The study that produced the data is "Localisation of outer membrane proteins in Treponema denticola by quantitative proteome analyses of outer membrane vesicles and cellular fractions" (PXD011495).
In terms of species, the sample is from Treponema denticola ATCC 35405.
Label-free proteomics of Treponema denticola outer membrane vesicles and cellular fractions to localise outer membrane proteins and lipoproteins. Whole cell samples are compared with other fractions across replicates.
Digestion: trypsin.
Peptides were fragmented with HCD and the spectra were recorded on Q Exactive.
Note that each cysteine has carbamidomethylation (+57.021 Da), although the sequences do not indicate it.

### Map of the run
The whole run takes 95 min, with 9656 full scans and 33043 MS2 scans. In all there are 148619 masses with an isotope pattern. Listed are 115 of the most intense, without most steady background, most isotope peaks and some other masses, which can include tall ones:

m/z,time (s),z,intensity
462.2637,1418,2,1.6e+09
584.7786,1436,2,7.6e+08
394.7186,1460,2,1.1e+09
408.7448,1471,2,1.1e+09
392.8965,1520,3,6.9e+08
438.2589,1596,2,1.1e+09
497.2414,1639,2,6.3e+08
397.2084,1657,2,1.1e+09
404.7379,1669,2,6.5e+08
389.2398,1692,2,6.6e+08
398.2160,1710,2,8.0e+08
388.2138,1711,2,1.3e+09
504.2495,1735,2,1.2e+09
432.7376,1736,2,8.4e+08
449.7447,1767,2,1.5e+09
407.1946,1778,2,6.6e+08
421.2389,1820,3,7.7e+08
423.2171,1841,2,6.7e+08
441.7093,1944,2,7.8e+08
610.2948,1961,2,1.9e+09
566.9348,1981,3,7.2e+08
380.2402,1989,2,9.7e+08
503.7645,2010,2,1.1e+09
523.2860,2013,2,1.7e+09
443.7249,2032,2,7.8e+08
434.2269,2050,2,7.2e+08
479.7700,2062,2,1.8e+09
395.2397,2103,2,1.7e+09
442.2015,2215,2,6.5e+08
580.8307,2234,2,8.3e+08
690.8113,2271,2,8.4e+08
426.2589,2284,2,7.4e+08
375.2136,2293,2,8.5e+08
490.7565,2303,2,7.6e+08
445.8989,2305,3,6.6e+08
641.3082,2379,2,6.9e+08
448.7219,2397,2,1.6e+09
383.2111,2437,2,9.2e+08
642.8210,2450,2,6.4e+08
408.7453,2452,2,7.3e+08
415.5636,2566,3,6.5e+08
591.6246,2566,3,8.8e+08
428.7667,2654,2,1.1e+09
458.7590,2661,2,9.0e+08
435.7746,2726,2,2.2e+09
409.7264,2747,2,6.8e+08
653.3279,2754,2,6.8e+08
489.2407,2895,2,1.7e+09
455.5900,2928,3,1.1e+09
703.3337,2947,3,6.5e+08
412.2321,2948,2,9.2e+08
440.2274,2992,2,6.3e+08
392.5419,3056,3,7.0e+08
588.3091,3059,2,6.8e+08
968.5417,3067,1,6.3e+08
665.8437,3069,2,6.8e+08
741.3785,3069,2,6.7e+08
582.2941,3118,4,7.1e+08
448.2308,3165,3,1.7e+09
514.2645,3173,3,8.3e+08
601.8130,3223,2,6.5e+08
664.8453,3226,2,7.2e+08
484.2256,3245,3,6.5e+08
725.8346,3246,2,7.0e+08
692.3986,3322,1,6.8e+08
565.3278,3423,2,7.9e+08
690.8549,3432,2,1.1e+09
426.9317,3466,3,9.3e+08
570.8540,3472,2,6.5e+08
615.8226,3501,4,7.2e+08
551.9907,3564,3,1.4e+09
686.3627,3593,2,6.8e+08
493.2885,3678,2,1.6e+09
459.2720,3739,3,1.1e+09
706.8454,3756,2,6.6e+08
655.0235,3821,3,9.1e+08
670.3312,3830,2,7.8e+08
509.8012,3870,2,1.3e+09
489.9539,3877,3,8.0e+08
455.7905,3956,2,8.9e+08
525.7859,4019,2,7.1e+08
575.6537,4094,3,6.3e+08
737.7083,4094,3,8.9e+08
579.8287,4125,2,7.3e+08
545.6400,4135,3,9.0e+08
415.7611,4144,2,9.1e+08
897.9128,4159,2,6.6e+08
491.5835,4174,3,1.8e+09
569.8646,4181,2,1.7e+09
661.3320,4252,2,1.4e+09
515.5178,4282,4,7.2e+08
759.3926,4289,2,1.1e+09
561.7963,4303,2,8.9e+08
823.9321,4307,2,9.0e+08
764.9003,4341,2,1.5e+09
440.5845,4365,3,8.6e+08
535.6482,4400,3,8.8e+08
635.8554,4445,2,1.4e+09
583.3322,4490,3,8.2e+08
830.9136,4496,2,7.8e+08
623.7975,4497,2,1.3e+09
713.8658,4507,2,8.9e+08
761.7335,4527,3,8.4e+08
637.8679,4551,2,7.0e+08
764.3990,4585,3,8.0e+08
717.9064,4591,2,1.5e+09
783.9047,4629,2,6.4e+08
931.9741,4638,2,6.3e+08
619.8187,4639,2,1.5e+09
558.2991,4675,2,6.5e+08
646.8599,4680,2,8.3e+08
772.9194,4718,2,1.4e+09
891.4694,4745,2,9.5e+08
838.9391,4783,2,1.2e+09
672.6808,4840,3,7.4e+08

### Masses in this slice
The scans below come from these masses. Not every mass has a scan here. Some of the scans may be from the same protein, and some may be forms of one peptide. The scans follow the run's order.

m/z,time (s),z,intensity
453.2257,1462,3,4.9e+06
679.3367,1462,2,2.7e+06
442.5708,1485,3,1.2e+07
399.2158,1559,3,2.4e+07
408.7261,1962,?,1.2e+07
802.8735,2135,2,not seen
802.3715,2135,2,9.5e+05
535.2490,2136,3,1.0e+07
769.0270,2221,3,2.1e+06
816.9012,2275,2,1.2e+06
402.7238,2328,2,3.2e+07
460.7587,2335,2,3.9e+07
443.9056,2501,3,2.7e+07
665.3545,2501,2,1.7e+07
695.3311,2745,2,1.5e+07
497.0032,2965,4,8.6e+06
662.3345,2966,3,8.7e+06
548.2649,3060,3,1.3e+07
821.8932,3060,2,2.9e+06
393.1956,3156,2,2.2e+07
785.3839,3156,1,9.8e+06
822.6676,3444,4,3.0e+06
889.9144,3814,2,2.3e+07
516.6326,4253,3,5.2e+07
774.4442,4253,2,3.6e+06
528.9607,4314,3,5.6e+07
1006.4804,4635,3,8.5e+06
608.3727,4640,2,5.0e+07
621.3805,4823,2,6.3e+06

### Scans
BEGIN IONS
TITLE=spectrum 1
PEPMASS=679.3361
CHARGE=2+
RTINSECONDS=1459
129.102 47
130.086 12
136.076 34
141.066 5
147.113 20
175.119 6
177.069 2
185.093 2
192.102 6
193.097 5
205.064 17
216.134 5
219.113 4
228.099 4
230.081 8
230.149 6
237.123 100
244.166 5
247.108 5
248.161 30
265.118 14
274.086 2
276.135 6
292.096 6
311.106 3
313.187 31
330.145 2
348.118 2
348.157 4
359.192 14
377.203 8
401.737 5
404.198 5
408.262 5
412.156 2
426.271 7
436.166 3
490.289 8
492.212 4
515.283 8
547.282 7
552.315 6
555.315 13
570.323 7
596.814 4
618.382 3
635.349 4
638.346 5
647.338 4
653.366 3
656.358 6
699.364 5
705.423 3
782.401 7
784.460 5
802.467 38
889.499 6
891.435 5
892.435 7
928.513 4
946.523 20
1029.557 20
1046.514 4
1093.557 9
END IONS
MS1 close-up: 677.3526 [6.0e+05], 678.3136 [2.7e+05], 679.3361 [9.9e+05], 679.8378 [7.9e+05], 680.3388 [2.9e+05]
Proposed peptide: TYM(+15.99)GSPSKIETK
Posterior probability: 99%
Alternatives: none close
Peaks accounted for: 129.102 [y1-H2O+], 130.086 [y1-NH3+], 136.076 [imm Y], 147.113 [y1+], 177.069 [internal M(+15.99)G-CO], 185.093 [internal SP], 205.064 [internal M(+15.99)G], 216.134 [internal SK], 230.149 [y2-H2O+], 237.123 [a2+], 247.108 [b2-H2O+], 248.161 [y2+], 265.118 [b2+], 274.086 [internal M(+15.99)GS-H2O], 292.096 [internal M(+15.99)GS], 311.106 [internal YM(+15.99)], 313.187 [internal PSK], 348.157 [b3-CH4SO+], 359.192 [y3-H2O+], 377.203 [y3+], 401.737 [y7++], 412.156 [b3+], 426.271 [internal PSKI], 490.289 [y4+], 492.212 [b5-CH4SO+], 515.283 [y10-CH4SO++], 547.282 [y10++], 555.315 [internal PSKIE], 618.382 [y5+], 647.338 [prec-CH4SO++], 656.358 [internal PSKIET], 784.460 [y7-H2O+], 802.467 [y7+], 889.499 [y8+], 928.513 [y9-H2O+], 946.523 [y9+], 1029.557 [y10-CH4SO+], 1046.514 [b10-CH4SO+], 1093.557 [y10+]

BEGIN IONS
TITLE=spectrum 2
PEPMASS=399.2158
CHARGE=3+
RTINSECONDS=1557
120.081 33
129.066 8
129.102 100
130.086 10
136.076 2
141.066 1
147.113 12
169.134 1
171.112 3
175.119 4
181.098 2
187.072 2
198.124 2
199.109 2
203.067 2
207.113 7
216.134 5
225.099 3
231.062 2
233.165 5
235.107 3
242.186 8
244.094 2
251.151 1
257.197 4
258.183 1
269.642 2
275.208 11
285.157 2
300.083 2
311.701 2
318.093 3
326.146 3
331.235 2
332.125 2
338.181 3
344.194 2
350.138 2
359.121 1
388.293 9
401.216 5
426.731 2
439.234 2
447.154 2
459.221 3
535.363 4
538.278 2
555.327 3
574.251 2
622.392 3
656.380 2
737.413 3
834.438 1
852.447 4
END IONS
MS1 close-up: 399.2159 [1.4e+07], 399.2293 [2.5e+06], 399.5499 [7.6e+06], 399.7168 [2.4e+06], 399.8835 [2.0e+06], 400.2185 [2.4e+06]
Proposed peptide: SKGADDSFLKK
Posterior probability: 99%
Alternatives: none close
Peaks accounted for: 120.081 [imm F], 129.102 [y1-H2O+], 130.086 [y1-NH3+], 147.113 [y1+], 198.124 [b2-H2O+], 199.109 [b2-NH3+], 216.134 [b2+], 244.094 [internal GAD], 257.197 [y2-H2O+], 258.183 [y2-NH3+], 275.208 [y2+], 300.083 [internal DDS-H2O], 311.701 [y5++], 318.093 [internal DDS], 332.125 [internal DSF-H2O], 344.194 [b4+], 350.138 [internal DSF], 359.121 [internal GADD], 388.293 [y3+], 426.731 [y7++], 459.221 [b5+], 535.363 [y4+], 574.251 [b6+], 622.392 [y5+], 737.413 [y6+], 834.438 [y7-H2O+], 852.447 [y7+]

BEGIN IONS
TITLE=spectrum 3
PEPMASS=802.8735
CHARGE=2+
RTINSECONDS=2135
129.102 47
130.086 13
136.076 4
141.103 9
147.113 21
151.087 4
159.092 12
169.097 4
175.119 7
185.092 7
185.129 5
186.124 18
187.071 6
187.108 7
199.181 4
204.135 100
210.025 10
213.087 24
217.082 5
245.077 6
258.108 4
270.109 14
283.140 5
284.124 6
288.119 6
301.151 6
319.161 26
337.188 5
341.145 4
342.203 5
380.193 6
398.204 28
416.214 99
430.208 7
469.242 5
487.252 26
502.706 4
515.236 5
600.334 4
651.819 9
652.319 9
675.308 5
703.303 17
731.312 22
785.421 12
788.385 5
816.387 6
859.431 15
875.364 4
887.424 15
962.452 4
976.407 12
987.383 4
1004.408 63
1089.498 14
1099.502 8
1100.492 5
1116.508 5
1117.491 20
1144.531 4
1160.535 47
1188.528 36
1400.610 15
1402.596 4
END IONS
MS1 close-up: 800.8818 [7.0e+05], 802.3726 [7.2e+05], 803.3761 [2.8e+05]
Proposed peptide: WDGRTDSGEIAPDGK with an M+1 precursor
Posterior probability: 98%
Alternatives: none close
Peaks accounted for: 129.102 [y1-H2O+], 130.086 [y1-NH3+], 141.103 [internal AP-CO], 147.113 [y1+], 159.092 [imm W], 169.097 [internal AP], 185.092 [internal PD-CO], 185.129 [internal IA], 186.124 [y2-H2O+], 187.071 [internal GE], 187.108 [y2-NH3+], 204.135 [y2+], 213.087 [internal PD], 217.082 [internal TD], 270.109 [internal PDG], 284.124 [internal APD], 301.151 [y3-H2O+], 319.161 [y3+], 341.145 [internal APDG], 398.204 [y4-H2O+], 416.214 [y4+], 430.208 [internal DGRT], 469.242 [y5-H2O+], 487.252 [y5+], 502.706 [b9++], 515.236 [b4+], 600.334 [y6+], 651.819 [y13++], 652.319 [y13++ isotope], 731.312 [b6+], 875.364 [b8+], 976.407 [a9+], 987.383 [b9-NH3+], 1004.408 [b9+], 1089.498 [y11+], 1117.491 [b10+], 1160.535 [a11+], 1188.528 [b11+], 1400.610 [b13+]

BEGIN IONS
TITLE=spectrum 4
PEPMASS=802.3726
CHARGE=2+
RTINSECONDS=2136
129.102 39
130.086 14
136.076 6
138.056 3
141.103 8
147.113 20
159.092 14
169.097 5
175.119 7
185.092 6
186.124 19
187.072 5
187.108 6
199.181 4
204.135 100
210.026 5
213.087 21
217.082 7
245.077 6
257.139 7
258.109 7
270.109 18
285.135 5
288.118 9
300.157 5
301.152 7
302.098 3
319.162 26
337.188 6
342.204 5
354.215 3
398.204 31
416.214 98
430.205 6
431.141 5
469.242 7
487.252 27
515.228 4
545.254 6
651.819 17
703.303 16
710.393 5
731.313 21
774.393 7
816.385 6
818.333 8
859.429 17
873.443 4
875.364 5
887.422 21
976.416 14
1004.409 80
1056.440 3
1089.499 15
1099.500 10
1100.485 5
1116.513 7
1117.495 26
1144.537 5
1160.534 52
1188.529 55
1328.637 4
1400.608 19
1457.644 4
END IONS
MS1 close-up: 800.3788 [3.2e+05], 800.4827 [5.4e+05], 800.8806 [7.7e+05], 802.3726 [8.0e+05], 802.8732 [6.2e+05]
Proposed peptide: WDGRTDSGEIAPDGK
Posterior probability: 98%
Alternatives: none close
Peaks accounted for: 129.102 [y1-H2O+], 130.086 [y1-NH3+], 141.103 [internal AP-CO], 147.113 [y1+], 159.092 [imm W], 169.097 [internal AP], 185.092 [internal PD-CO], 186.124 [y2-H2O+], 187.072 [internal GE], 187.108 [y2-NH3+], 204.135 [y2+], 213.087 [internal PD], 217.082 [internal TD], 270.109 [internal PDG], 300.157 [internal GEI], 301.152 [y3-H2O+], 319.162 [y3+], 398.204 [y4-H2O+], 416.214 [y4+], 430.205 [internal DGRT], 469.242 [y5-H2O+], 487.252 [y5+], 545.254 [y11++], 651.819 [y13++], 731.313 [b6+], 875.364 [b8+], 976.416 [a9+], 1004.409 [b9+], 1089.499 [y11+], 1117.495 [b10+], 1160.534 [a11+], 1188.529 [b11+], 1400.608 [b13+], 1457.644 [b14+]

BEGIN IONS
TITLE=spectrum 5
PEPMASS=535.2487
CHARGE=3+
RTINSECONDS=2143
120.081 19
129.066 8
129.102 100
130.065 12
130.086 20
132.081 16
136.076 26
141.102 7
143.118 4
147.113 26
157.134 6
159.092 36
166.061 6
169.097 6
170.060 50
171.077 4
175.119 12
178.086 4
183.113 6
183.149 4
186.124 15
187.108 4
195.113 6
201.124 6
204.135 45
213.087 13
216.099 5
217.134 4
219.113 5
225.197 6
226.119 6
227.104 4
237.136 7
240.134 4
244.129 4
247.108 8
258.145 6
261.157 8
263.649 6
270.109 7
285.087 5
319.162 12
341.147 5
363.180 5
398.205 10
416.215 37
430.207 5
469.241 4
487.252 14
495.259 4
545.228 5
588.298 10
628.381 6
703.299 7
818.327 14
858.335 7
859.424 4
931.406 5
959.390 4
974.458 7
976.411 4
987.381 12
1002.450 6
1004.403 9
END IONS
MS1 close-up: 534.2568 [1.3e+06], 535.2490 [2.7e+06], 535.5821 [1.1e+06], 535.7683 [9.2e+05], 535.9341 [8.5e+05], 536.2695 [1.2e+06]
The same neutral mass as scan 4, at another charge and at about the same time. Shared peaks include scan 4's b9+, y1+, y2+, y3+, y4+ and y5+.
Proposed peptide: WDGRTDSGEIAPDGK
Posterior probability: 99%
Alternatives: none close
Peaks accounted for: 129.102 [y1-H2O+], 130.086 [y1-NH3+], 147.113 [y1+], 159.092 [imm W], 186.124 [y2-H2O+], 187.108 [y2-NH3+], 204.135 [y2+], 244.129 [y5++], 270.109 [internal PDG], 319.162 [y3+], 341.147 [internal APDG], 398.205 [y4-H2O+], 416.215 [y4+], 430.207 [internal DGRT], 469.241 [y5-H2O+], 487.252 [y5+], 858.335 [b8-NH3+], 976.411 [a9+], 987.381 [b9-NH3+], 1004.403 [b9+]

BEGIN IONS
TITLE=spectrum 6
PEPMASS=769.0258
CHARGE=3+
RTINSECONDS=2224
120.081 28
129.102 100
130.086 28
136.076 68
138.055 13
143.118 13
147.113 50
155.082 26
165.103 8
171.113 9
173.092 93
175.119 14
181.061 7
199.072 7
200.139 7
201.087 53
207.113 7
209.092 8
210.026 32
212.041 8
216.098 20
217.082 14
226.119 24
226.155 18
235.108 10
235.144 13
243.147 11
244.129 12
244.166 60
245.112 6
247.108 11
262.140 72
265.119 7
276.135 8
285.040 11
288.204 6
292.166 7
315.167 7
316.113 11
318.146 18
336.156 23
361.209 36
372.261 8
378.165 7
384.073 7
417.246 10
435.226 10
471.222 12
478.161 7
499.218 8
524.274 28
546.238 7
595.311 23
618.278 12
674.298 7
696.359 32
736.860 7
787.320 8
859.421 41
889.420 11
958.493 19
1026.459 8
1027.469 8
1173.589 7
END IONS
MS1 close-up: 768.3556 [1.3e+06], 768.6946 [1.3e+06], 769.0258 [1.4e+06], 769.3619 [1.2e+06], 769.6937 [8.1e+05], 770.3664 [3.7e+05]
Proposed peptide: AEDDNKNKSESQVYTAYVDK with an M+1 precursor
Posterior probability: 90%
Alternatives: none close
Peaks accounted for: 129.102 [y1-H2O+], 130.086 [y1-NH3+], 136.076 [imm Y], 147.113 [y1+], 173.092 [a2+], 199.072 [internal SE-H2O], 201.087 [b2+], 207.113 [internal AY-CO], 216.098 [internal SQ], 217.082 [internal SE], 235.108 [internal AY], 243.147 [internal NK], 244.129 [y2-H2O+], 245.112 [y2-NH3+], 247.108 [internal YT-H2O], 262.140 [y2+], 265.119 [internal YT], 315.167 [internal SQV], 316.113 [b3+], 318.146 [internal YTA-H2O], 336.156 [internal YTA], 361.209 [y3+], 378.165 [internal YVD], 435.226 [internal VYTA], 499.218 [internal YTAY], 524.274 [y4+], 595.311 [y5+], 696.359 [y6+], 787.320 [b7+], 859.421 [y7+], 958.493 [y8+], 1173.589 [y10+]

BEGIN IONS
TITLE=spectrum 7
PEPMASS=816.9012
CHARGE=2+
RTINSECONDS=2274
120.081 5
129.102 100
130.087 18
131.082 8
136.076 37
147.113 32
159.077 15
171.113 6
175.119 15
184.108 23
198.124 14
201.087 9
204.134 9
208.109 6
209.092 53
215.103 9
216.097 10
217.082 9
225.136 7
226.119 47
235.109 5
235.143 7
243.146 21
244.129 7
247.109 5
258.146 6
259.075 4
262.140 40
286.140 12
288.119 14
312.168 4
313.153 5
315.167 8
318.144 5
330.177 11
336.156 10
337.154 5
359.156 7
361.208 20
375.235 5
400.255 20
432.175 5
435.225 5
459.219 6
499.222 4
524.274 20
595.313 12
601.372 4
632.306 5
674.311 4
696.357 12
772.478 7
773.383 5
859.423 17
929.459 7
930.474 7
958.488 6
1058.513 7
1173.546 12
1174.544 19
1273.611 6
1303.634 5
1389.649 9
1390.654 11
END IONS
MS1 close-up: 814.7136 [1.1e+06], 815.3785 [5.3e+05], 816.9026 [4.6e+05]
Proposed peptide: NKSESQVYTAYVDK with an M+1 precursor
Posterior probability: 99%
Alternatives: none close
Peaks accounted for: 129.102 [y1-H2O+], 130.087 [y1-NH3+], 136.076 [imm Y], 147.113 [y1+], 215.103 [internal VD], 216.097 [internal SQ], 217.082 [internal SE], 225.136 [b2-H2O+], 226.119 [b2-NH3+], 235.109 [internal AY], 243.146 [b2+], 244.129 [y2-H2O+], 262.140 [y2+], 312.168 [b3-H2O+], 313.153 [b3-NH3+], 315.167 [internal SQV], 318.144 [internal YTA-H2O], 330.177 [b3+], 336.156 [internal YTA], 361.208 [y3+], 432.175 [internal SESQ], 435.225 [internal VYTA], 459.219 [b4+], 499.222 [internal YTAY], 524.274 [y4+], 595.313 [y5+], 674.311 [b6+], 696.357 [y6+], 773.383 [b7+], 859.423 [y7+], 958.488 [y8+], 1389.649 [y12+], 1390.654 [y12+ isotope]

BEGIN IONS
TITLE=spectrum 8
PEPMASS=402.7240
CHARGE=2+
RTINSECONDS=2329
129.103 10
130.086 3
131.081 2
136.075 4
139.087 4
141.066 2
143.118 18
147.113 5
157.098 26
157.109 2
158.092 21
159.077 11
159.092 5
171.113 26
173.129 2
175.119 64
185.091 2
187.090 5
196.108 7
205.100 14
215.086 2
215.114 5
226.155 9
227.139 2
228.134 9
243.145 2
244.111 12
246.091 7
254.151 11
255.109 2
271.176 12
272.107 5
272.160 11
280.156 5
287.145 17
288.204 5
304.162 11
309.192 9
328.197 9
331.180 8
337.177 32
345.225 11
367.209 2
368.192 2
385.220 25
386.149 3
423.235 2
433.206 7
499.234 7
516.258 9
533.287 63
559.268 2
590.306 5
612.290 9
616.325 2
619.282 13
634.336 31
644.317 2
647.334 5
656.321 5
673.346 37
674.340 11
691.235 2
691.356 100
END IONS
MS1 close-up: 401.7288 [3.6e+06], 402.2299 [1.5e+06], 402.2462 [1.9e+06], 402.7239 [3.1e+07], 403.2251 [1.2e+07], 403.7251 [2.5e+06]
Proposed peptide: LGTMGGLR
Posterior probability: 85%
Alternatives: something else (15%)
Peaks accounted for: 131.081 [internal GT-CO], 141.066 [internal GT-H2O], 143.118 [a2+], 157.109 [y1-H2O+], 158.092 [y1-NH3+], 159.077 [internal GT], 171.113 [b2+], 175.119 [y1+], 228.134 [internal GGL], 246.091 [internal MGG], 254.151 [b3-H2O+], 271.176 [y2-NH3+], 272.160 [b3+], 288.204 [y2+], 328.197 [y3-NH3+], 337.177 [y7-H2O++], 345.225 [y3+], 385.220 [y4-NH3+], 499.234 [b6-H2O+], 516.258 [y5-NH3+], 533.287 [y5+], 616.325 [y6-H2O+], 634.336 [y6+], 673.346 [y7-H2O+], 691.356 [y7+]

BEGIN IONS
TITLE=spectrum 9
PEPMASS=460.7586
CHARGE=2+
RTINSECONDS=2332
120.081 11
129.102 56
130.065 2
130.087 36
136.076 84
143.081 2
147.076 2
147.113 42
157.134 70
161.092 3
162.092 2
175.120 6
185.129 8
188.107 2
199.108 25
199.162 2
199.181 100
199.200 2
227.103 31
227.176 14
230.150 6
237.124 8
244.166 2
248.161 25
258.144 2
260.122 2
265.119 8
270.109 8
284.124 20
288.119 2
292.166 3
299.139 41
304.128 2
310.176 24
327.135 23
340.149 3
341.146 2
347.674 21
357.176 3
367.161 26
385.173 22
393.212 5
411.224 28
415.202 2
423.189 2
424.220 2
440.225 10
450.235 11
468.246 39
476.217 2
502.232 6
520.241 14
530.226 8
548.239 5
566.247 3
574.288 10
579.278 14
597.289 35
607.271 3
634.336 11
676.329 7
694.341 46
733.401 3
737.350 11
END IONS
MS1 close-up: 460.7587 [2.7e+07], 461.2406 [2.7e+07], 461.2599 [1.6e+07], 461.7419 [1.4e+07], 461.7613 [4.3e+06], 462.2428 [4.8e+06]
Proposed peptide: LLPEGTYK
Posterior probability: 99%
Alternatives: none close
Peaks accounted for: 129.102 [y1-H2O+], 130.087 [y1-NH3+], 136.076 [imm Y], 147.113 [y1+], 199.108 [internal PE-CO], 199.181 [a2+], 227.103 [internal PE], 227.176 [b2+], 237.124 [internal TY-CO], 265.119 [internal TY], 270.109 [internal EGT-H2O], 284.124 [internal PEG], 288.119 [internal EGT], 292.166 [y2-H2O+], 310.176 [y2+], 347.674 [y6++], 385.173 [internal PEGT], 393.212 [y3-H2O+], 411.224 [y3+], 450.235 [y4-H2O+], 468.246 [y4+], 548.239 [internal PEGTY], 579.278 [y5-H2O+], 597.289 [y5+], 676.329 [y6-H2O+], 694.341 [y6+]

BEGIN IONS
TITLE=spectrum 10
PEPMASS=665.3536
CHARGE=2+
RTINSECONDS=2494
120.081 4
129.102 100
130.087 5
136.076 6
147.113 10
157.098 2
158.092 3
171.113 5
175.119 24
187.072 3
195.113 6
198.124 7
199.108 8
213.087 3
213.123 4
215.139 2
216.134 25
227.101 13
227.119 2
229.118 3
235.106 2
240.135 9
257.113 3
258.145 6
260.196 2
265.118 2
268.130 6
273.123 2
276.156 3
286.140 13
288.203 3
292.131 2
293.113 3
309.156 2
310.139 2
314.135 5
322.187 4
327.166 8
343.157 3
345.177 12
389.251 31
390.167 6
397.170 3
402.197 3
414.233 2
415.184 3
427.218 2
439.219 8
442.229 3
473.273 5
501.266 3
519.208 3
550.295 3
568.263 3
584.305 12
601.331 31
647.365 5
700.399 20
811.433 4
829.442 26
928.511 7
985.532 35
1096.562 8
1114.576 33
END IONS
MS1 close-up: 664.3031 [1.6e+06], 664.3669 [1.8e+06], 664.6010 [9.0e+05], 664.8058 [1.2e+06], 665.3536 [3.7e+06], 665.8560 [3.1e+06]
Proposed peptide: SKEGVEVPDTLR
Posterior probability: 99%
Alternatives: none close
Peaks accounted for: 129.102 [internal GV-CO], 157.098 [internal GV], 158.092 [y1-NH3+], 175.119 [y1+], 187.072 [internal EG], 198.124 [b2-H2O+], 199.108 [b2-NH3+], 213.087 [internal PD], 215.139 [internal TL], 216.134 [b2+], 229.118 [internal VE], 240.135 [internal KE-H2O], 258.145 [internal KE], 268.130 [internal EGV-H2O], 286.140 [internal EGV], 288.203 [y2+], 314.135 [internal PDT], 327.166 [b3-H2O+], 345.177 [b3+], 389.251 [y3+], 402.197 [b4+], 414.233 [internal KEGV], 415.184 [internal EGVE], 427.218 [internal PDTL], 473.273 [a5+], 501.266 [b5+], 584.305 [y5-NH3+], 601.331 [y5+], 700.399 [y6+], 811.433 [y7-H2O+], 829.442 [y7+], 928.511 [y8+], 985.532 [y9+], 1096.562 [y10-H2O+], 1114.576 [y10+]

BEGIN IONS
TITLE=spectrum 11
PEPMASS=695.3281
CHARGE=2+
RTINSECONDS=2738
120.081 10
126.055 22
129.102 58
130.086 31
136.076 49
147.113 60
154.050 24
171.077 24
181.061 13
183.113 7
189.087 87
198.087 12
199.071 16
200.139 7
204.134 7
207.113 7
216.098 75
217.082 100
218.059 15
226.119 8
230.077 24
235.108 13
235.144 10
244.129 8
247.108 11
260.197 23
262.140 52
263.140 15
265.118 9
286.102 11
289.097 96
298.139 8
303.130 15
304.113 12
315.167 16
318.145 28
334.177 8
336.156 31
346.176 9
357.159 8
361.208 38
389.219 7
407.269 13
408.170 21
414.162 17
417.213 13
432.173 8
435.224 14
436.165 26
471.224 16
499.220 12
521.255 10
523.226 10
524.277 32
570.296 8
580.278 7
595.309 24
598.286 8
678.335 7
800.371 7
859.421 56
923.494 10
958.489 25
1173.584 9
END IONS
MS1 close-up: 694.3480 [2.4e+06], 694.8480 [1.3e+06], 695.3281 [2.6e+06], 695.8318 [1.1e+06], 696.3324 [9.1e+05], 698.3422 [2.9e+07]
Proposed peptide: SESQVYTAYVDK
Posterior probability: 99%
Alternatives: none close
Peaks accounted for: 129.102 [y1-H2O+], 130.086 [y1-NH3+], 136.076 [imm Y], 147.113 [y1+], 189.087 [a2+], 198.087 [internal SQ-H2O], 199.071 [b2-H2O+], 207.113 [internal AY-CO], 216.098 [internal SQ], 217.082 [b2+], 235.108 [internal AY], 235.144 [internal VY-CO], 244.129 [y2-H2O+], 247.108 [internal YT-H2O], 262.140 [y2+], 263.140 [internal VY], 265.118 [internal YT], 286.102 [b3-H2O+], 304.113 [b3+], 315.167 [internal SQV], 318.145 [internal YTA-H2O], 334.177 [internal AYV], 336.156 [internal YTA], 361.208 [y3+], 414.162 [b4-H2O+], 432.173 [b4+], 435.224 [internal VYTA], 499.220 [internal YTAY], 524.277 [y4+], 595.309 [y5+], 859.421 [y7+], 958.489 [y8+], 1173.584 [y10+]

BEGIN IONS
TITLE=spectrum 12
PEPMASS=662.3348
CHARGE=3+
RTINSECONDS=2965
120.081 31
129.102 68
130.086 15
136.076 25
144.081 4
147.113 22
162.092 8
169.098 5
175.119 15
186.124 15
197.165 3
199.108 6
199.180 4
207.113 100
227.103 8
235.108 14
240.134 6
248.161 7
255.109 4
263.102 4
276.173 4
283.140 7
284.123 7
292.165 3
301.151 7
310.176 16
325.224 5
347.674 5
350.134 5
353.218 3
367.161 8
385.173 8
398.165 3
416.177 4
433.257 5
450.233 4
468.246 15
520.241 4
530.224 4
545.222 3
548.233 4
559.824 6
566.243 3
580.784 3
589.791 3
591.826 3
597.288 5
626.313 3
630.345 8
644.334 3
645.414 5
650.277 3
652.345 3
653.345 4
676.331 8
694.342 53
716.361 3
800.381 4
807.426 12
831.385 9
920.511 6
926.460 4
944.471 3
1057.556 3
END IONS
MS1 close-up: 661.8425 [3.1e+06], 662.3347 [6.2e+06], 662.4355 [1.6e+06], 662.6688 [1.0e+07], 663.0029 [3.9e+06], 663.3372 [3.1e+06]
Compared with scan 9, this peptide measures about 1064.48 Da heavier. The peaks in common include scan 9's y1+, y2+, y4+, y5+, y6+ and y6++.
Proposed peptide: SFDGKDETGKLLPEGTYK
Posterior probability: 99%
Alternatives: none close
Peaks accounted for: 120.081 [imm F], 129.102 [y1-H2O+], 130.086 [y1-NH3+], 136.076 [imm Y], 147.113 [y1+], 186.124 [internal GK], 199.108 [internal PE-CO], 207.113 [a2+], 227.103 [internal PE], 235.108 [b2+], 263.102 [internal FD], 284.123 [internal PEG], 292.165 [y2-H2O+], 301.151 [internal DGK], 310.176 [y2+], 347.674 [y6++], 350.134 [b3+], 385.173 [internal PEGT], 416.177 [internal DGKD], 450.233 [y4-H2O+], 468.246 [y4+], 548.233 [internal PEGTY], 580.784 [b11-H2O++], 589.791 [b11++], 597.288 [y5+], 650.277 [b6+], 676.331 [y6-H2O+], 694.342 [y6+], 807.426 [y7+], 920.511 [y8+]

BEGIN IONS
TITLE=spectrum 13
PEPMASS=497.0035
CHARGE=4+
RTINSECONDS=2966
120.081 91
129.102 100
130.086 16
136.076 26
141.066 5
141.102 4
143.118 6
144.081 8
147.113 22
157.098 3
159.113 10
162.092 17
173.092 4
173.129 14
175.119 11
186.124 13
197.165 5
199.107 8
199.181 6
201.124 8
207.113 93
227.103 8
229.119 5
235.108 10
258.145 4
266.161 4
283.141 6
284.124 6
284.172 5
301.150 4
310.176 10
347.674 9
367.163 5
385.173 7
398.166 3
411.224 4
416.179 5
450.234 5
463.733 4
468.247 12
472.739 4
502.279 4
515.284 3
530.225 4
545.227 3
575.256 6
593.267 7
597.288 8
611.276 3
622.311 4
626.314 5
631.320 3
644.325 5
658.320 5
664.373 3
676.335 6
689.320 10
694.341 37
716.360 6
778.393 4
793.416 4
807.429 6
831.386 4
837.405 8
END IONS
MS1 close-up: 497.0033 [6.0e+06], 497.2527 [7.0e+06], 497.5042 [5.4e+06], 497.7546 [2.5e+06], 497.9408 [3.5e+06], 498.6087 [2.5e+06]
The same neutral mass as scan 12, in a different charge state and at about the same time. Shared peaks include that scan's b2+, y1+, y2+, y4+, y5+, y6+, y6++ and y7+.
Proposed peptide: SFDGKDETGKLLPEGTYK
Posterior probability: 90%
Alternatives: none close
Peaks accounted for: 120.081 [imm F], 129.102 [y1-H2O+], 130.086 [y1-NH3+], 136.076 [imm Y], 147.113 [y1+], 186.124 [internal GK], 199.107 [internal PE-CO], 207.113 [a2+], 227.103 [internal PE], 235.108 [b2+], 284.124 [internal PEG], 301.150 [internal DGK], 310.176 [y2+], 347.674 [y6++], 385.173 [internal PEGT], 411.224 [y3+], 416.179 [internal DGKD], 450.234 [y4-H2O+], 468.247 [y4+], 597.288 [y5+], 676.335 [y6-H2O+], 694.341 [y6+], 807.429 [y7+]

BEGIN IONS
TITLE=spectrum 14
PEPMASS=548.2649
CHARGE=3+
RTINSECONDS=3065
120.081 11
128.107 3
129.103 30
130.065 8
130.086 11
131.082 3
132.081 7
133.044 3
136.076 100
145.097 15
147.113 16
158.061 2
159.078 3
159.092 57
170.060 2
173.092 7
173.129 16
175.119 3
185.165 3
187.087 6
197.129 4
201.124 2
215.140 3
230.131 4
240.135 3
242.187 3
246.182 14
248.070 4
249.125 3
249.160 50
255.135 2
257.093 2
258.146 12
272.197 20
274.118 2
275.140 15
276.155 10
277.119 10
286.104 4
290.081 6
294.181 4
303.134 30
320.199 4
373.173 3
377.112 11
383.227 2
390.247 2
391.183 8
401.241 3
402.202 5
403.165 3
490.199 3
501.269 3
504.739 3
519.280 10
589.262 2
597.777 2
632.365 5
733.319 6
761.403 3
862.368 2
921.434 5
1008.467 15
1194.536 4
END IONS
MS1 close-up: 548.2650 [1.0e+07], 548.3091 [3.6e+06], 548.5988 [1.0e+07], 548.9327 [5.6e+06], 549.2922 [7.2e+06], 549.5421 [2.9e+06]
Proposed peptide: YITAWSCEIKDEK
Posterior probability: 99%
Alternatives: none close
Peaks accounted for: 129.103 [y1-H2O+], 130.086 [y1-NH3+], 133.044 [imm C(cam)], 136.076 [imm Y], 145.097 [internal TA-CO], 147.113 [y1+], 159.092 [imm W], 173.092 [internal TA], 187.087 [y3-H2O++], 197.129 [internal IT-H2O], 215.140 [internal IT], 242.187 [internal IK], 248.070 [internal SC], 249.160 [a2+], 258.146 [y2-H2O+], 274.118 [internal WS], 276.155 [y2+], 290.081 [internal CE], 373.173 [y3-H2O+], 377.112 [internal SCE], 391.183 [y3+], 403.165 [internal CEI], 490.199 [internal SCEI], 501.269 [y4-H2O+], 504.739 [y8++], 519.280 [y4+], 589.262 [y9-NH3++], 597.777 [y9++], 632.365 [y5+], 761.403 [y6+], 921.434 [y7+], 1008.467 [y8+], 1194.536 [y9+]

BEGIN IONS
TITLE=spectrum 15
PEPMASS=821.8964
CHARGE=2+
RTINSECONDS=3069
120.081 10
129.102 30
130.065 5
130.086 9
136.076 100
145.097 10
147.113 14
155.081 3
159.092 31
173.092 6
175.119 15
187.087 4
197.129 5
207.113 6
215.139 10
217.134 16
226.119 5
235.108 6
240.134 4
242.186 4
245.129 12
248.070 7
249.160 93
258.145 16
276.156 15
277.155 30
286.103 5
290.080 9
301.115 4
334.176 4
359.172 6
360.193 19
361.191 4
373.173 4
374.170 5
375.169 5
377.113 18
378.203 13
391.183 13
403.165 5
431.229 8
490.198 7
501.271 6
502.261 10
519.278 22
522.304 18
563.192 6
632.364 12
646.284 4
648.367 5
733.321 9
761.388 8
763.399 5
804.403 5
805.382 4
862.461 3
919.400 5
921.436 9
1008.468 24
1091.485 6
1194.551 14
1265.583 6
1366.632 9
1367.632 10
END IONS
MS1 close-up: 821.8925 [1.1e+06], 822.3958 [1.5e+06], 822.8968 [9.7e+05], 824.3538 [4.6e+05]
Same neutral mass as scan 14, at another charge and at about the same time. The peaks in common include scan 14's y1+, y2+, y3+, y4+, y5+, y7+, y8+ and y9+.
Proposed peptide: YITAWSCEIKDEK
Posterior probability: 99%
Alternatives: none close
Peaks accounted for: 129.102 [y1-H2O+], 130.086 [y1-NH3+], 136.076 [imm Y], 145.097 [internal TA-CO], 147.113 [y1+], 155.081 [internal TA-H2O], 159.092 [imm W], 173.092 [internal TA], 197.129 [internal IT-H2O], 215.139 [internal IT], 242.186 [internal IK], 248.070 [internal SC], 249.160 [a2+], 258.145 [y2-H2O+], 276.156 [y2+], 277.155 [b2+], 290.080 [internal CE], 359.172 [internal TAW], 360.193 [b3-H2O+], 373.173 [y3-H2O+], 377.113 [internal SCE], 378.203 [b3+], 391.183 [y3+], 403.165 [internal CEI], 431.229 [b4-H2O+], 490.198 [internal SCEI], 501.271 [y4-H2O+], 519.278 [y4+], 563.192 [internal WSCE], 632.364 [y5+], 921.436 [y7+], 1008.468 [y8+], 1194.551 [y9+], 1265.583 [y10+], 1366.632 [y11+], 1367.632 [b11+]

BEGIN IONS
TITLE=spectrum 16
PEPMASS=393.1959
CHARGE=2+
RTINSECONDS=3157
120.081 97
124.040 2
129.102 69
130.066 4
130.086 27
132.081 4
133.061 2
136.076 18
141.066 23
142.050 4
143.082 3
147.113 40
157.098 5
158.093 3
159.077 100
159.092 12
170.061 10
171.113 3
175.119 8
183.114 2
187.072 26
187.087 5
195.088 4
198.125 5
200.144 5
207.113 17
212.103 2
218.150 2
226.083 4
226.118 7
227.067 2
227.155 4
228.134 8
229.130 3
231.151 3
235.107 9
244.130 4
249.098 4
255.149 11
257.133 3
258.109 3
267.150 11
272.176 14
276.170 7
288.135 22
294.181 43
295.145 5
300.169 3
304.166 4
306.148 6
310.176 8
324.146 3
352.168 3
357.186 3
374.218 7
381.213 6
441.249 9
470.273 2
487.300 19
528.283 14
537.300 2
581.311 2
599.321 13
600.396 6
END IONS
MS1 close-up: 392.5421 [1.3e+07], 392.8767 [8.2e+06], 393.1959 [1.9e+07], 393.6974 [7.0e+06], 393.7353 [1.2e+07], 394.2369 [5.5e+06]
Proposed peptide: DAASFFK
Posterior probability: 99%
Alternatives: none close
Peaks accounted for: 120.081 [imm F], 129.102 [y1-H2O+], 130.086 [y1-NH3+], 143.082 [internal AA], 147.113 [y1+], 159.077 [a2+], 187.072 [b2+], 207.113 [internal SF-CO], 235.107 [internal SF], 258.109 [b3+], 267.150 [internal FF-CO], 276.170 [y2-H2O+], 288.135 [internal ASF-H2O], 294.181 [y2+], 295.145 [internal FF], 306.148 [internal ASF], 441.249 [y3+], 528.283 [y4+], 581.311 [y5-H2O+], 599.321 [y5+]

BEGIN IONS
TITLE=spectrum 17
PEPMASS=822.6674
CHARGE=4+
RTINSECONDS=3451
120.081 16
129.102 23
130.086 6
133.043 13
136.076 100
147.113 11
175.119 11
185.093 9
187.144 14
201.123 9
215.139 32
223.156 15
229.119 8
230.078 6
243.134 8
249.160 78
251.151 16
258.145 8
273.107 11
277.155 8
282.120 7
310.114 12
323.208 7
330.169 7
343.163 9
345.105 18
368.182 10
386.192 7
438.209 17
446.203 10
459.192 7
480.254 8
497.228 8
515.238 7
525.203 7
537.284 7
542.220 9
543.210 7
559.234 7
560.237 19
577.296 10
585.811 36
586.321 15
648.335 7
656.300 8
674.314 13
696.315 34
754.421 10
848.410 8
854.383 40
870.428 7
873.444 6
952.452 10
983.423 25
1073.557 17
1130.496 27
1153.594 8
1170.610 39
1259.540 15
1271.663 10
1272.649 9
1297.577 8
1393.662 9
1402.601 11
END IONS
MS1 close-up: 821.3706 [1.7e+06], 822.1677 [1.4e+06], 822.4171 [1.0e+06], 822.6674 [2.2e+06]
Proposed peptide: YIN(+0.98)GHKPSTQTPSFNLDITPPKAEASTNQK with an M+2 precursor
Posterior probability: 70%
Alternatives: YINGHKPSTQTPSFN(+0.98)LDITPPKAEASTNQK with an M+2 precursor (15%); YINGHKPSTQ(+0.98)TPSFNLDITPPKAEASTNQK with an M+2 precursor (5%)
Peaks accounted for (top candidate): 120.081 [imm F], 129.102 [y1-H2O+], 130.086 [y1-NH3+], 136.076 [imm Y], 147.113 [y1+], 249.160 [a2+], 258.145 [y2-NH3+], 277.155 [b2+], 310.114 [internal N(+0.98)GH], 323.208 [internal PPK], 330.169 [internal DIT], 343.163 [internal NLD], 438.209 [internal N(+0.98)GHK], 446.203 [internal PSFN], 537.284 [y10++], 577.296 [y5+], 585.811 [y11++], 648.335 [y6+], 674.314 [internal PSFNLD], 848.410 [y8+], 1073.557 [y10+], 1153.594 [y11-NH3+], 1170.610 [y11+], 1271.663 [y12+]

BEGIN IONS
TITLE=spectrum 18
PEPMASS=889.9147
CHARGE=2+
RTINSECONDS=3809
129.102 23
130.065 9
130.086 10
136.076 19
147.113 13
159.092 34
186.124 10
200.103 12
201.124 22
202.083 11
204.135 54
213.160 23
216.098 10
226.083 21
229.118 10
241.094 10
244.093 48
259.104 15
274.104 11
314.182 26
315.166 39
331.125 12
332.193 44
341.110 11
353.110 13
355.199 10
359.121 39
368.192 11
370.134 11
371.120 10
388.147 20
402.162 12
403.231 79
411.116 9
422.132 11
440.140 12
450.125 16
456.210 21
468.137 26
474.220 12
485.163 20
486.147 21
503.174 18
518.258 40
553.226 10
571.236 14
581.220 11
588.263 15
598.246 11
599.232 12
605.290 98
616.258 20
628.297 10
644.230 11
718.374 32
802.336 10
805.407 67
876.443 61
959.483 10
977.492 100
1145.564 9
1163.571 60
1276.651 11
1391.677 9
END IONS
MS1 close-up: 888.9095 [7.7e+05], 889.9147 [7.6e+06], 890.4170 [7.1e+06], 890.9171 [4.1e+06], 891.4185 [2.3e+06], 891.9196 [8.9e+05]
Proposed peptide: GSNEDLWTASISDAQGK
Posterior probability: 99%
Alternatives: none close
Peaks accounted for: 129.102 [y1-H2O+], 130.086 [y1-NH3+], 147.113 [y1+], 159.092 [imm W], 186.124 [y2-H2O+], 200.103 [internal AQ], 201.124 [internal SI], 202.083 [internal SN], 204.135 [y2+], 216.098 [internal NE-CO], 226.083 [internal NE-H2O], 229.118 [internal DL], 241.094 [b3-H2O+], 244.093 [internal NE], 259.104 [b3+], 274.104 [internal SDA], 314.182 [y3-H2O+], 315.166 [y3-NH3+], 331.125 [internal SNE], 332.193 [y3+], 341.110 [internal NED-H2O], 359.121 [internal NED], 370.134 [b4-H2O+], 371.120 [b4-NH3+], 388.147 [b4+], 402.162 [internal SDAQ], 403.231 [y4+], 485.163 [b5-H2O+], 486.147 [b5-NH3+], 503.174 [b5+], 518.258 [y5+], 588.263 [y6-NH3+], 598.246 [b6-H2O+], 599.232 [b6-NH3+], 605.290 [y6+], 616.258 [b6+], 718.374 [y7+], 802.336 [b7+], 805.407 [y8+], 876.443 [y9+], 959.483 [y10-H2O+], 977.492 [y10+], 1145.564 [y11-H2O+], 1163.571 [y11+], 1276.651 [y12+], 1391.677 [y13+]

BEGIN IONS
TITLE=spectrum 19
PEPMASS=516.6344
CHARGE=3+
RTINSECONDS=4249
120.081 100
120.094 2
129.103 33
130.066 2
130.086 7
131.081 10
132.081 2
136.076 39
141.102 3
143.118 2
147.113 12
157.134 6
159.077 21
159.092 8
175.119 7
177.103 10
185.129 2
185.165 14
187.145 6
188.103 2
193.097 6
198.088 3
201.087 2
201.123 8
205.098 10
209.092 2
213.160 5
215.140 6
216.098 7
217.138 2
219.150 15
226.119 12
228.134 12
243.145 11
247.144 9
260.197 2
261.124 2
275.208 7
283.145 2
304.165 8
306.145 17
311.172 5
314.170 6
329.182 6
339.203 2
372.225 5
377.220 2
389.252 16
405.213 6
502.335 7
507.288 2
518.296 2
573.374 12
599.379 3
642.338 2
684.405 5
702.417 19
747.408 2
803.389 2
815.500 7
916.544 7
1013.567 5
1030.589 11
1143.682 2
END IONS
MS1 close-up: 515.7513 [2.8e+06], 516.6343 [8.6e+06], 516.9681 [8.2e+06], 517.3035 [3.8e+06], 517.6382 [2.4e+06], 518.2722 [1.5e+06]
Proposed peptide: TGFVINTLEAINKK
Posterior probability: 99%
Alternatives: none close
Peaks accounted for: 120.081 [imm F], 129.103 [y1-H2O+], 130.086 [y1-NH3+], 131.081 [a2+], 147.113 [y1+], 157.134 [internal AI-CO], 159.077 [b2+], 177.103 [internal GF-CO], 185.129 [internal AI], 185.165 [internal VI-CO], 187.145 [internal TL-CO], 188.103 [internal NT-CO], 198.088 [internal NT-H2O], 201.087 [internal EA], 205.098 [internal GF], 213.160 [internal VI], 215.140 [internal TL], 216.098 [internal NT], 219.150 [internal FV-CO], 228.134 [internal IN], 243.145 [internal NK], 247.144 [internal FV], 275.208 [y2+], 304.165 [internal GFV], 306.145 [b3+], 311.172 [internal INT-H2O], 314.170 [internal LEA], 329.182 [internal INT], 372.225 [y3-NH3+], 377.220 [a4+], 389.252 [y3+], 405.213 [b4+], 502.335 [y4+], 507.288 [y9-NH3++], 518.296 [b5+], 573.374 [y5+], 684.405 [y6-H2O+], 702.417 [y6+], 815.500 [y7+], 916.544 [y8+], 1013.567 [y9-NH3+], 1030.589 [y9+], 1143.682 [y10+]

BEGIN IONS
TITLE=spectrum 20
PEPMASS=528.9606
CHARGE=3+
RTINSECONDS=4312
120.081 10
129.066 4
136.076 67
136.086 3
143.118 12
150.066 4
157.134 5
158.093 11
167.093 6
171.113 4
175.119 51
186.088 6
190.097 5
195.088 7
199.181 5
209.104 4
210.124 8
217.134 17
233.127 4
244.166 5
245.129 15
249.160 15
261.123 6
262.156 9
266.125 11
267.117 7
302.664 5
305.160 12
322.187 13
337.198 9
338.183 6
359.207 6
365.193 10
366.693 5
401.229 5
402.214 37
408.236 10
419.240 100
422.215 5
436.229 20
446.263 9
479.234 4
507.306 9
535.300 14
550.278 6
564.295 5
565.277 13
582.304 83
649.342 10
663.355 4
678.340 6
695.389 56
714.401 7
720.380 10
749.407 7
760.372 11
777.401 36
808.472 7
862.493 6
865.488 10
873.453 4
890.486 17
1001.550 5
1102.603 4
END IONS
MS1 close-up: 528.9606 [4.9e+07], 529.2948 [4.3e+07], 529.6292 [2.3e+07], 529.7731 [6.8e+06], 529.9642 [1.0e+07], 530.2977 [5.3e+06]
Proposed peptide: GLGHAVNAGLLYPFR
Posterior probability: 99%
Alternatives: none close
Peaks accounted for: 120.081 [imm F], 129.066 [internal AG], 136.076 [imm Y], 143.118 [a2+], 158.093 [y1-NH3+], 167.093 [internal GH-CO], 171.113 [b2+], 175.119 [y1+], 186.088 [internal NA], 195.088 [internal GH], 209.104 [internal HA], 210.124 [y3++], 217.134 [internal PF-CO], 233.127 [internal YP-CO], 245.129 [internal PF], 261.123 [internal YP], 266.125 [internal GHA], 305.160 [y2-NH3+], 322.187 [y2+], 337.198 [a4+], 365.193 [b4+], 401.229 [y3-H2O+], 402.214 [y3-NH3+], 408.236 [a5+], 419.240 [y3+], 422.215 [internal HAVN], 436.229 [b5+], 507.306 [a6+], 535.300 [b6+], 564.295 [y4-H2O+], 565.277 [y4-NH3+], 582.304 [y4+], 649.342 [b7+], 695.389 [y5+], 720.380 [b8+], 749.407 [a9+], 760.372 [b9-NH3+], 777.401 [b9+], 808.472 [y6+], 862.493 [a10+], 865.488 [y7+], 873.453 [b10-NH3+], 890.486 [b10+]

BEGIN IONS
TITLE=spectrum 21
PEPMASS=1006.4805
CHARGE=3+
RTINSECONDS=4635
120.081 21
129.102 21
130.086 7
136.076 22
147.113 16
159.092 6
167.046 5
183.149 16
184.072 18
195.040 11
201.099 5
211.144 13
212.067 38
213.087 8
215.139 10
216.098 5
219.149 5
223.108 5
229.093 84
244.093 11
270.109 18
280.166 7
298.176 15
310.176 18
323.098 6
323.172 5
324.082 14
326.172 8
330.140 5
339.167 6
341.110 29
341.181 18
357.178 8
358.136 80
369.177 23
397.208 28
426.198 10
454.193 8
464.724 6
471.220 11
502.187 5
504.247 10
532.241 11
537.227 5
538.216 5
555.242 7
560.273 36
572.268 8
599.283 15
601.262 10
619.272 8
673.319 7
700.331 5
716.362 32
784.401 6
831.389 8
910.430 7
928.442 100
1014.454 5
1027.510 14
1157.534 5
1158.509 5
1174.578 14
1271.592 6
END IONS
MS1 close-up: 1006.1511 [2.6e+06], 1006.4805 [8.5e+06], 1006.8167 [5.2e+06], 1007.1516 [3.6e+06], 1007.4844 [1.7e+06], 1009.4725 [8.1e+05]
Proposed peptide: NNELTPLSWDGKDDSGIFVPDGVYSYK with an M+1 precursor
Posterior probability: 99%
Alternatives: none close
Peaks accounted for: 120.081 [imm F], 129.102 [y1-H2O+], 130.086 [y1-NH3+], 136.076 [imm Y], 147.113 [y1+], 159.092 [imm W], 183.149 [internal PL-CO], 201.099 [a2+], 211.144 [internal PL], 212.067 [b2-NH3+], 213.087 [internal PD], 215.139 [internal LT], 216.098 [internal NE-CO], 229.093 [b2+], 244.093 [internal NE], 270.109 [internal PDG], 280.166 [internal PLS-H2O], 298.176 [internal PLS], 310.176 [y2+], 330.140 [a3+], 339.167 [internal NEL-H2O], 341.110 [b3-NH3+], 357.178 [internal NEL], 358.136 [b3+], 369.177 [internal VPDG], 397.208 [y3+], 454.193 [b4-NH3+], 464.724 [y8++], 471.220 [b4+], 532.241 [internal PDGVY], 555.242 [b5-NH3+], 560.273 [y4+], 572.268 [b5+], 599.283 [internal PLSWD], 619.272 [internal PDGVYS], 716.362 [y6+], 831.389 [y7+], 910.430 [y8-H2O+], 928.442 [y8+], 1027.510 [y9+], 1174.578 [y10+]

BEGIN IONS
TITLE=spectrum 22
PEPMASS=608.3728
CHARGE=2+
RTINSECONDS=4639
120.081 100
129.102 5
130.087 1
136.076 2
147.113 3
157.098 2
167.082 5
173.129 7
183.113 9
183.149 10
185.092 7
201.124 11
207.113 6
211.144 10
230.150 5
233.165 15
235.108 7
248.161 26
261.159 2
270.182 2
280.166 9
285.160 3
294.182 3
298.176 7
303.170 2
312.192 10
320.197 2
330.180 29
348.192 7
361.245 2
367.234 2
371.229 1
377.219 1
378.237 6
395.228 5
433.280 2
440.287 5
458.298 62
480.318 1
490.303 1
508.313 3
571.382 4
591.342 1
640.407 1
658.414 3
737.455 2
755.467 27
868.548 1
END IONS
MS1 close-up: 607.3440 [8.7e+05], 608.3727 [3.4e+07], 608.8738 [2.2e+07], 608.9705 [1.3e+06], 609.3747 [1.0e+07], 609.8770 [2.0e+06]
Proposed peptide: ISFIPSIPITK
Posterior probability: 99%
Alternatives: none close
Peaks accounted for: 120.081 [imm F], 129.102 [y1-H2O+], 130.087 [y1-NH3+], 147.113 [y1+], 157.098 [internal PS-CO], 167.082 [internal PS-H2O], 173.129 [a2+], 183.113 [b2-H2O+], 183.149 [internal IP-CO], 185.092 [internal PS], 201.124 [b2+], 207.113 [internal SF-CO], 211.144 [internal IP], 230.150 [y2-H2O+], 233.165 [internal FI-CO], 235.108 [internal SF], 248.161 [y2+], 261.159 [internal FI], 280.166 [internal IPS-H2O], 294.182 [internal PIT-H2O], 298.176 [internal IPS], 312.192 [internal PIT], 320.197 [a3+], 330.180 [b3-H2O+], 348.192 [b3+], 361.245 [y3+], 378.237 [y7++], 395.228 [internal PSIP], 440.287 [y4-H2O+], 458.298 [y4+], 508.313 [y9++], 571.382 [y5+], 640.407 [y6-H2O+], 658.414 [y6+], 737.455 [y7-H2O+], 755.467 [y7+], 868.548 [y8+]

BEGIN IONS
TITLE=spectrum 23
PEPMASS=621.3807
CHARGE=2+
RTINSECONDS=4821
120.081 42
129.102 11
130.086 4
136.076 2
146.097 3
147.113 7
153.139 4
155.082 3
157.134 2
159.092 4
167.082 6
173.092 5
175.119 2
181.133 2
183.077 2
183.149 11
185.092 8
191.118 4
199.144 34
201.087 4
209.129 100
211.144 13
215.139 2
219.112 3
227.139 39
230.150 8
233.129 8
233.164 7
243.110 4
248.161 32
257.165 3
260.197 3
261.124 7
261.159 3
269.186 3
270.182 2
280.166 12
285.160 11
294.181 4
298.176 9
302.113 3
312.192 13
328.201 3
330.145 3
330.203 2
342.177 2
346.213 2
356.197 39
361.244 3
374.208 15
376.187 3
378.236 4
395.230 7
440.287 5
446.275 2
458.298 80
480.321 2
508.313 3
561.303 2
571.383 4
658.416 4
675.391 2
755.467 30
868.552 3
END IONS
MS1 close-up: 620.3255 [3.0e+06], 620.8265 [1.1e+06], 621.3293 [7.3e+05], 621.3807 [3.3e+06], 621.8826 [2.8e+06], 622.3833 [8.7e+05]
Relative to scan 22, this peptide measures about 26.02 Da heavier. Recurring here: scan 22's y3+, y4+, y5+, y6+, y7+, y7++, y8+ and y9++. Shifted by that mass: scan 22's b2+ to 227.139, b3+ to 374.208.
Proposed peptide: (+26.02)-ISFIPSIPITK
Posterior probability: 90%
Alternatives: none close
Peaks accounted for: 120.081 [imm F], 129.102 [y1-H2O+], 130.086 [y1-NH3+], 147.113 [y1+], 167.082 [internal PS-H2O], 183.149 [internal IP-CO], 185.092 [internal PS], 199.144 [a2+], 209.129 [b2-H2O+], 211.144 [internal IP], 215.139 [internal IT], 227.139 [b2+], 230.150 [y2-H2O+], 233.164 [internal FI-CO], 248.161 [y2+], 261.159 [internal FI], 280.166 [internal IPS-H2O], 294.181 [internal PIT-H2O], 298.176 [internal IPS], 312.192 [internal PIT], 346.213 [a3+], 356.197 [b3-H2O+], 361.244 [y3+], 374.208 [b3+], 378.236 [y7++], 395.230 [internal PSIP], 440.287 [y4-H2O+], 458.298 [y4+], 508.313 [y9++], 571.383 [y5+], 658.416 [y6+], 755.467 [y7+], 868.552 [y8+]

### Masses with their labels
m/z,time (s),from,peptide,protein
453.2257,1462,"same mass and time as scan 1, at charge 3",TYM(+15.99)GSPSKIETK,OmpA family protein (Q73L37)
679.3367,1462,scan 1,TYM(+15.99)GSPSKIETK,OmpA family protein (Q73L37)
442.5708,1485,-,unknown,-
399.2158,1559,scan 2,SKGADDSFLKK,OmpA family protein (Q73L37)
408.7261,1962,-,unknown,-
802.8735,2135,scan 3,WDGRTDSGEIAPDGK with an M+1 precursor,OmpA family protein (Q73L37)
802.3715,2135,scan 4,WDGRTDSGEIAPDGK,OmpA family protein (Q73L37)
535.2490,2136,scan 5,WDGRTDSGEIAPDGK,OmpA family protein (Q73L37)
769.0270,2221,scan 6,AEDDNKNKSESQVYTAYVDK with an M+1 precursor,OmpA family protein (Q73L37)
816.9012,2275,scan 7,NKSESQVYTAYVDK with an M+1 precursor,OmpA family protein (Q73L37)
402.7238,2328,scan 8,LGTMGGLR,OmpA family protein (Q73L37)
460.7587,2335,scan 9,LLPEGTYK,OmpA family protein (Q73L37)
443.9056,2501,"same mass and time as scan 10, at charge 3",SKEGVEVPDTLR,OmpA family protein (Q73L37)
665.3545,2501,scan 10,SKEGVEVPDTLR,OmpA family protein (Q73L37)
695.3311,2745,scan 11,SESQVYTAYVDK,OmpA family protein (Q73L37)
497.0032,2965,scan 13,SFDGKDETGKLLPEGTYK,OmpA family protein (Q73L37)
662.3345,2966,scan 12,SFDGKDETGKLLPEGTYK,OmpA family protein (Q73L37)
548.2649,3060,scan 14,YITAWSCEIKDEK,OmpA family protein (Q73L37)
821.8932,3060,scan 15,YITAWSCEIKDEK,OmpA family protein (Q73L37)
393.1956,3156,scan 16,DAASFFK,OmpA family protein (Q73L37)
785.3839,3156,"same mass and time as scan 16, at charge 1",DAASFFK,OmpA family protein (Q73L37)
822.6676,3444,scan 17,YIN(+0.98)GHKPSTQTPSFNLDITPPKAEASTNQK with an M+2 precursor (uncertain),OmpA family protein (Q73L37)
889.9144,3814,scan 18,GSNEDLWTASISDAQGK,OmpA family protein (Q73L37)
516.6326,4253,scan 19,TGFVINTLEAINKK,OmpA family protein (Q73L37)
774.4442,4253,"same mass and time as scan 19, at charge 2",TGFVINTLEAINKK,OmpA family protein (Q73L37)
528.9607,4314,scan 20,GLGHAVNAGLLYPFR,OmpA family protein (Q73L37)
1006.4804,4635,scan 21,NNELTPLSWDGKDDSGIFVPDGVYSYK with an M+1 precursor,OmpA family protein (Q73L37)
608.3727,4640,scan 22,ISFIPSIPITK,OmpA family protein (Q73L37)
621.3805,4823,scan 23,(+26.02)-ISFIPSIPITK,OmpA family protein (Q73L37)

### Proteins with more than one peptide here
- Scans 1, 2, 3, 4, 5, 6, 7, 8, 9, 10, 11, 12, 13, 14, 15, 16, 17, 18, 19, 20, 21, 22 and 23: 18 peptides of OmpA family protein (TDE_2028, Q73L37). These scans cover residues 65-79, 99-106, 234-247, 264-274, 350-362, 380-386, 391-417, 424-443, 478-494, 503-529, 575-585, 604-633 and 640-669 of its 1338 residues.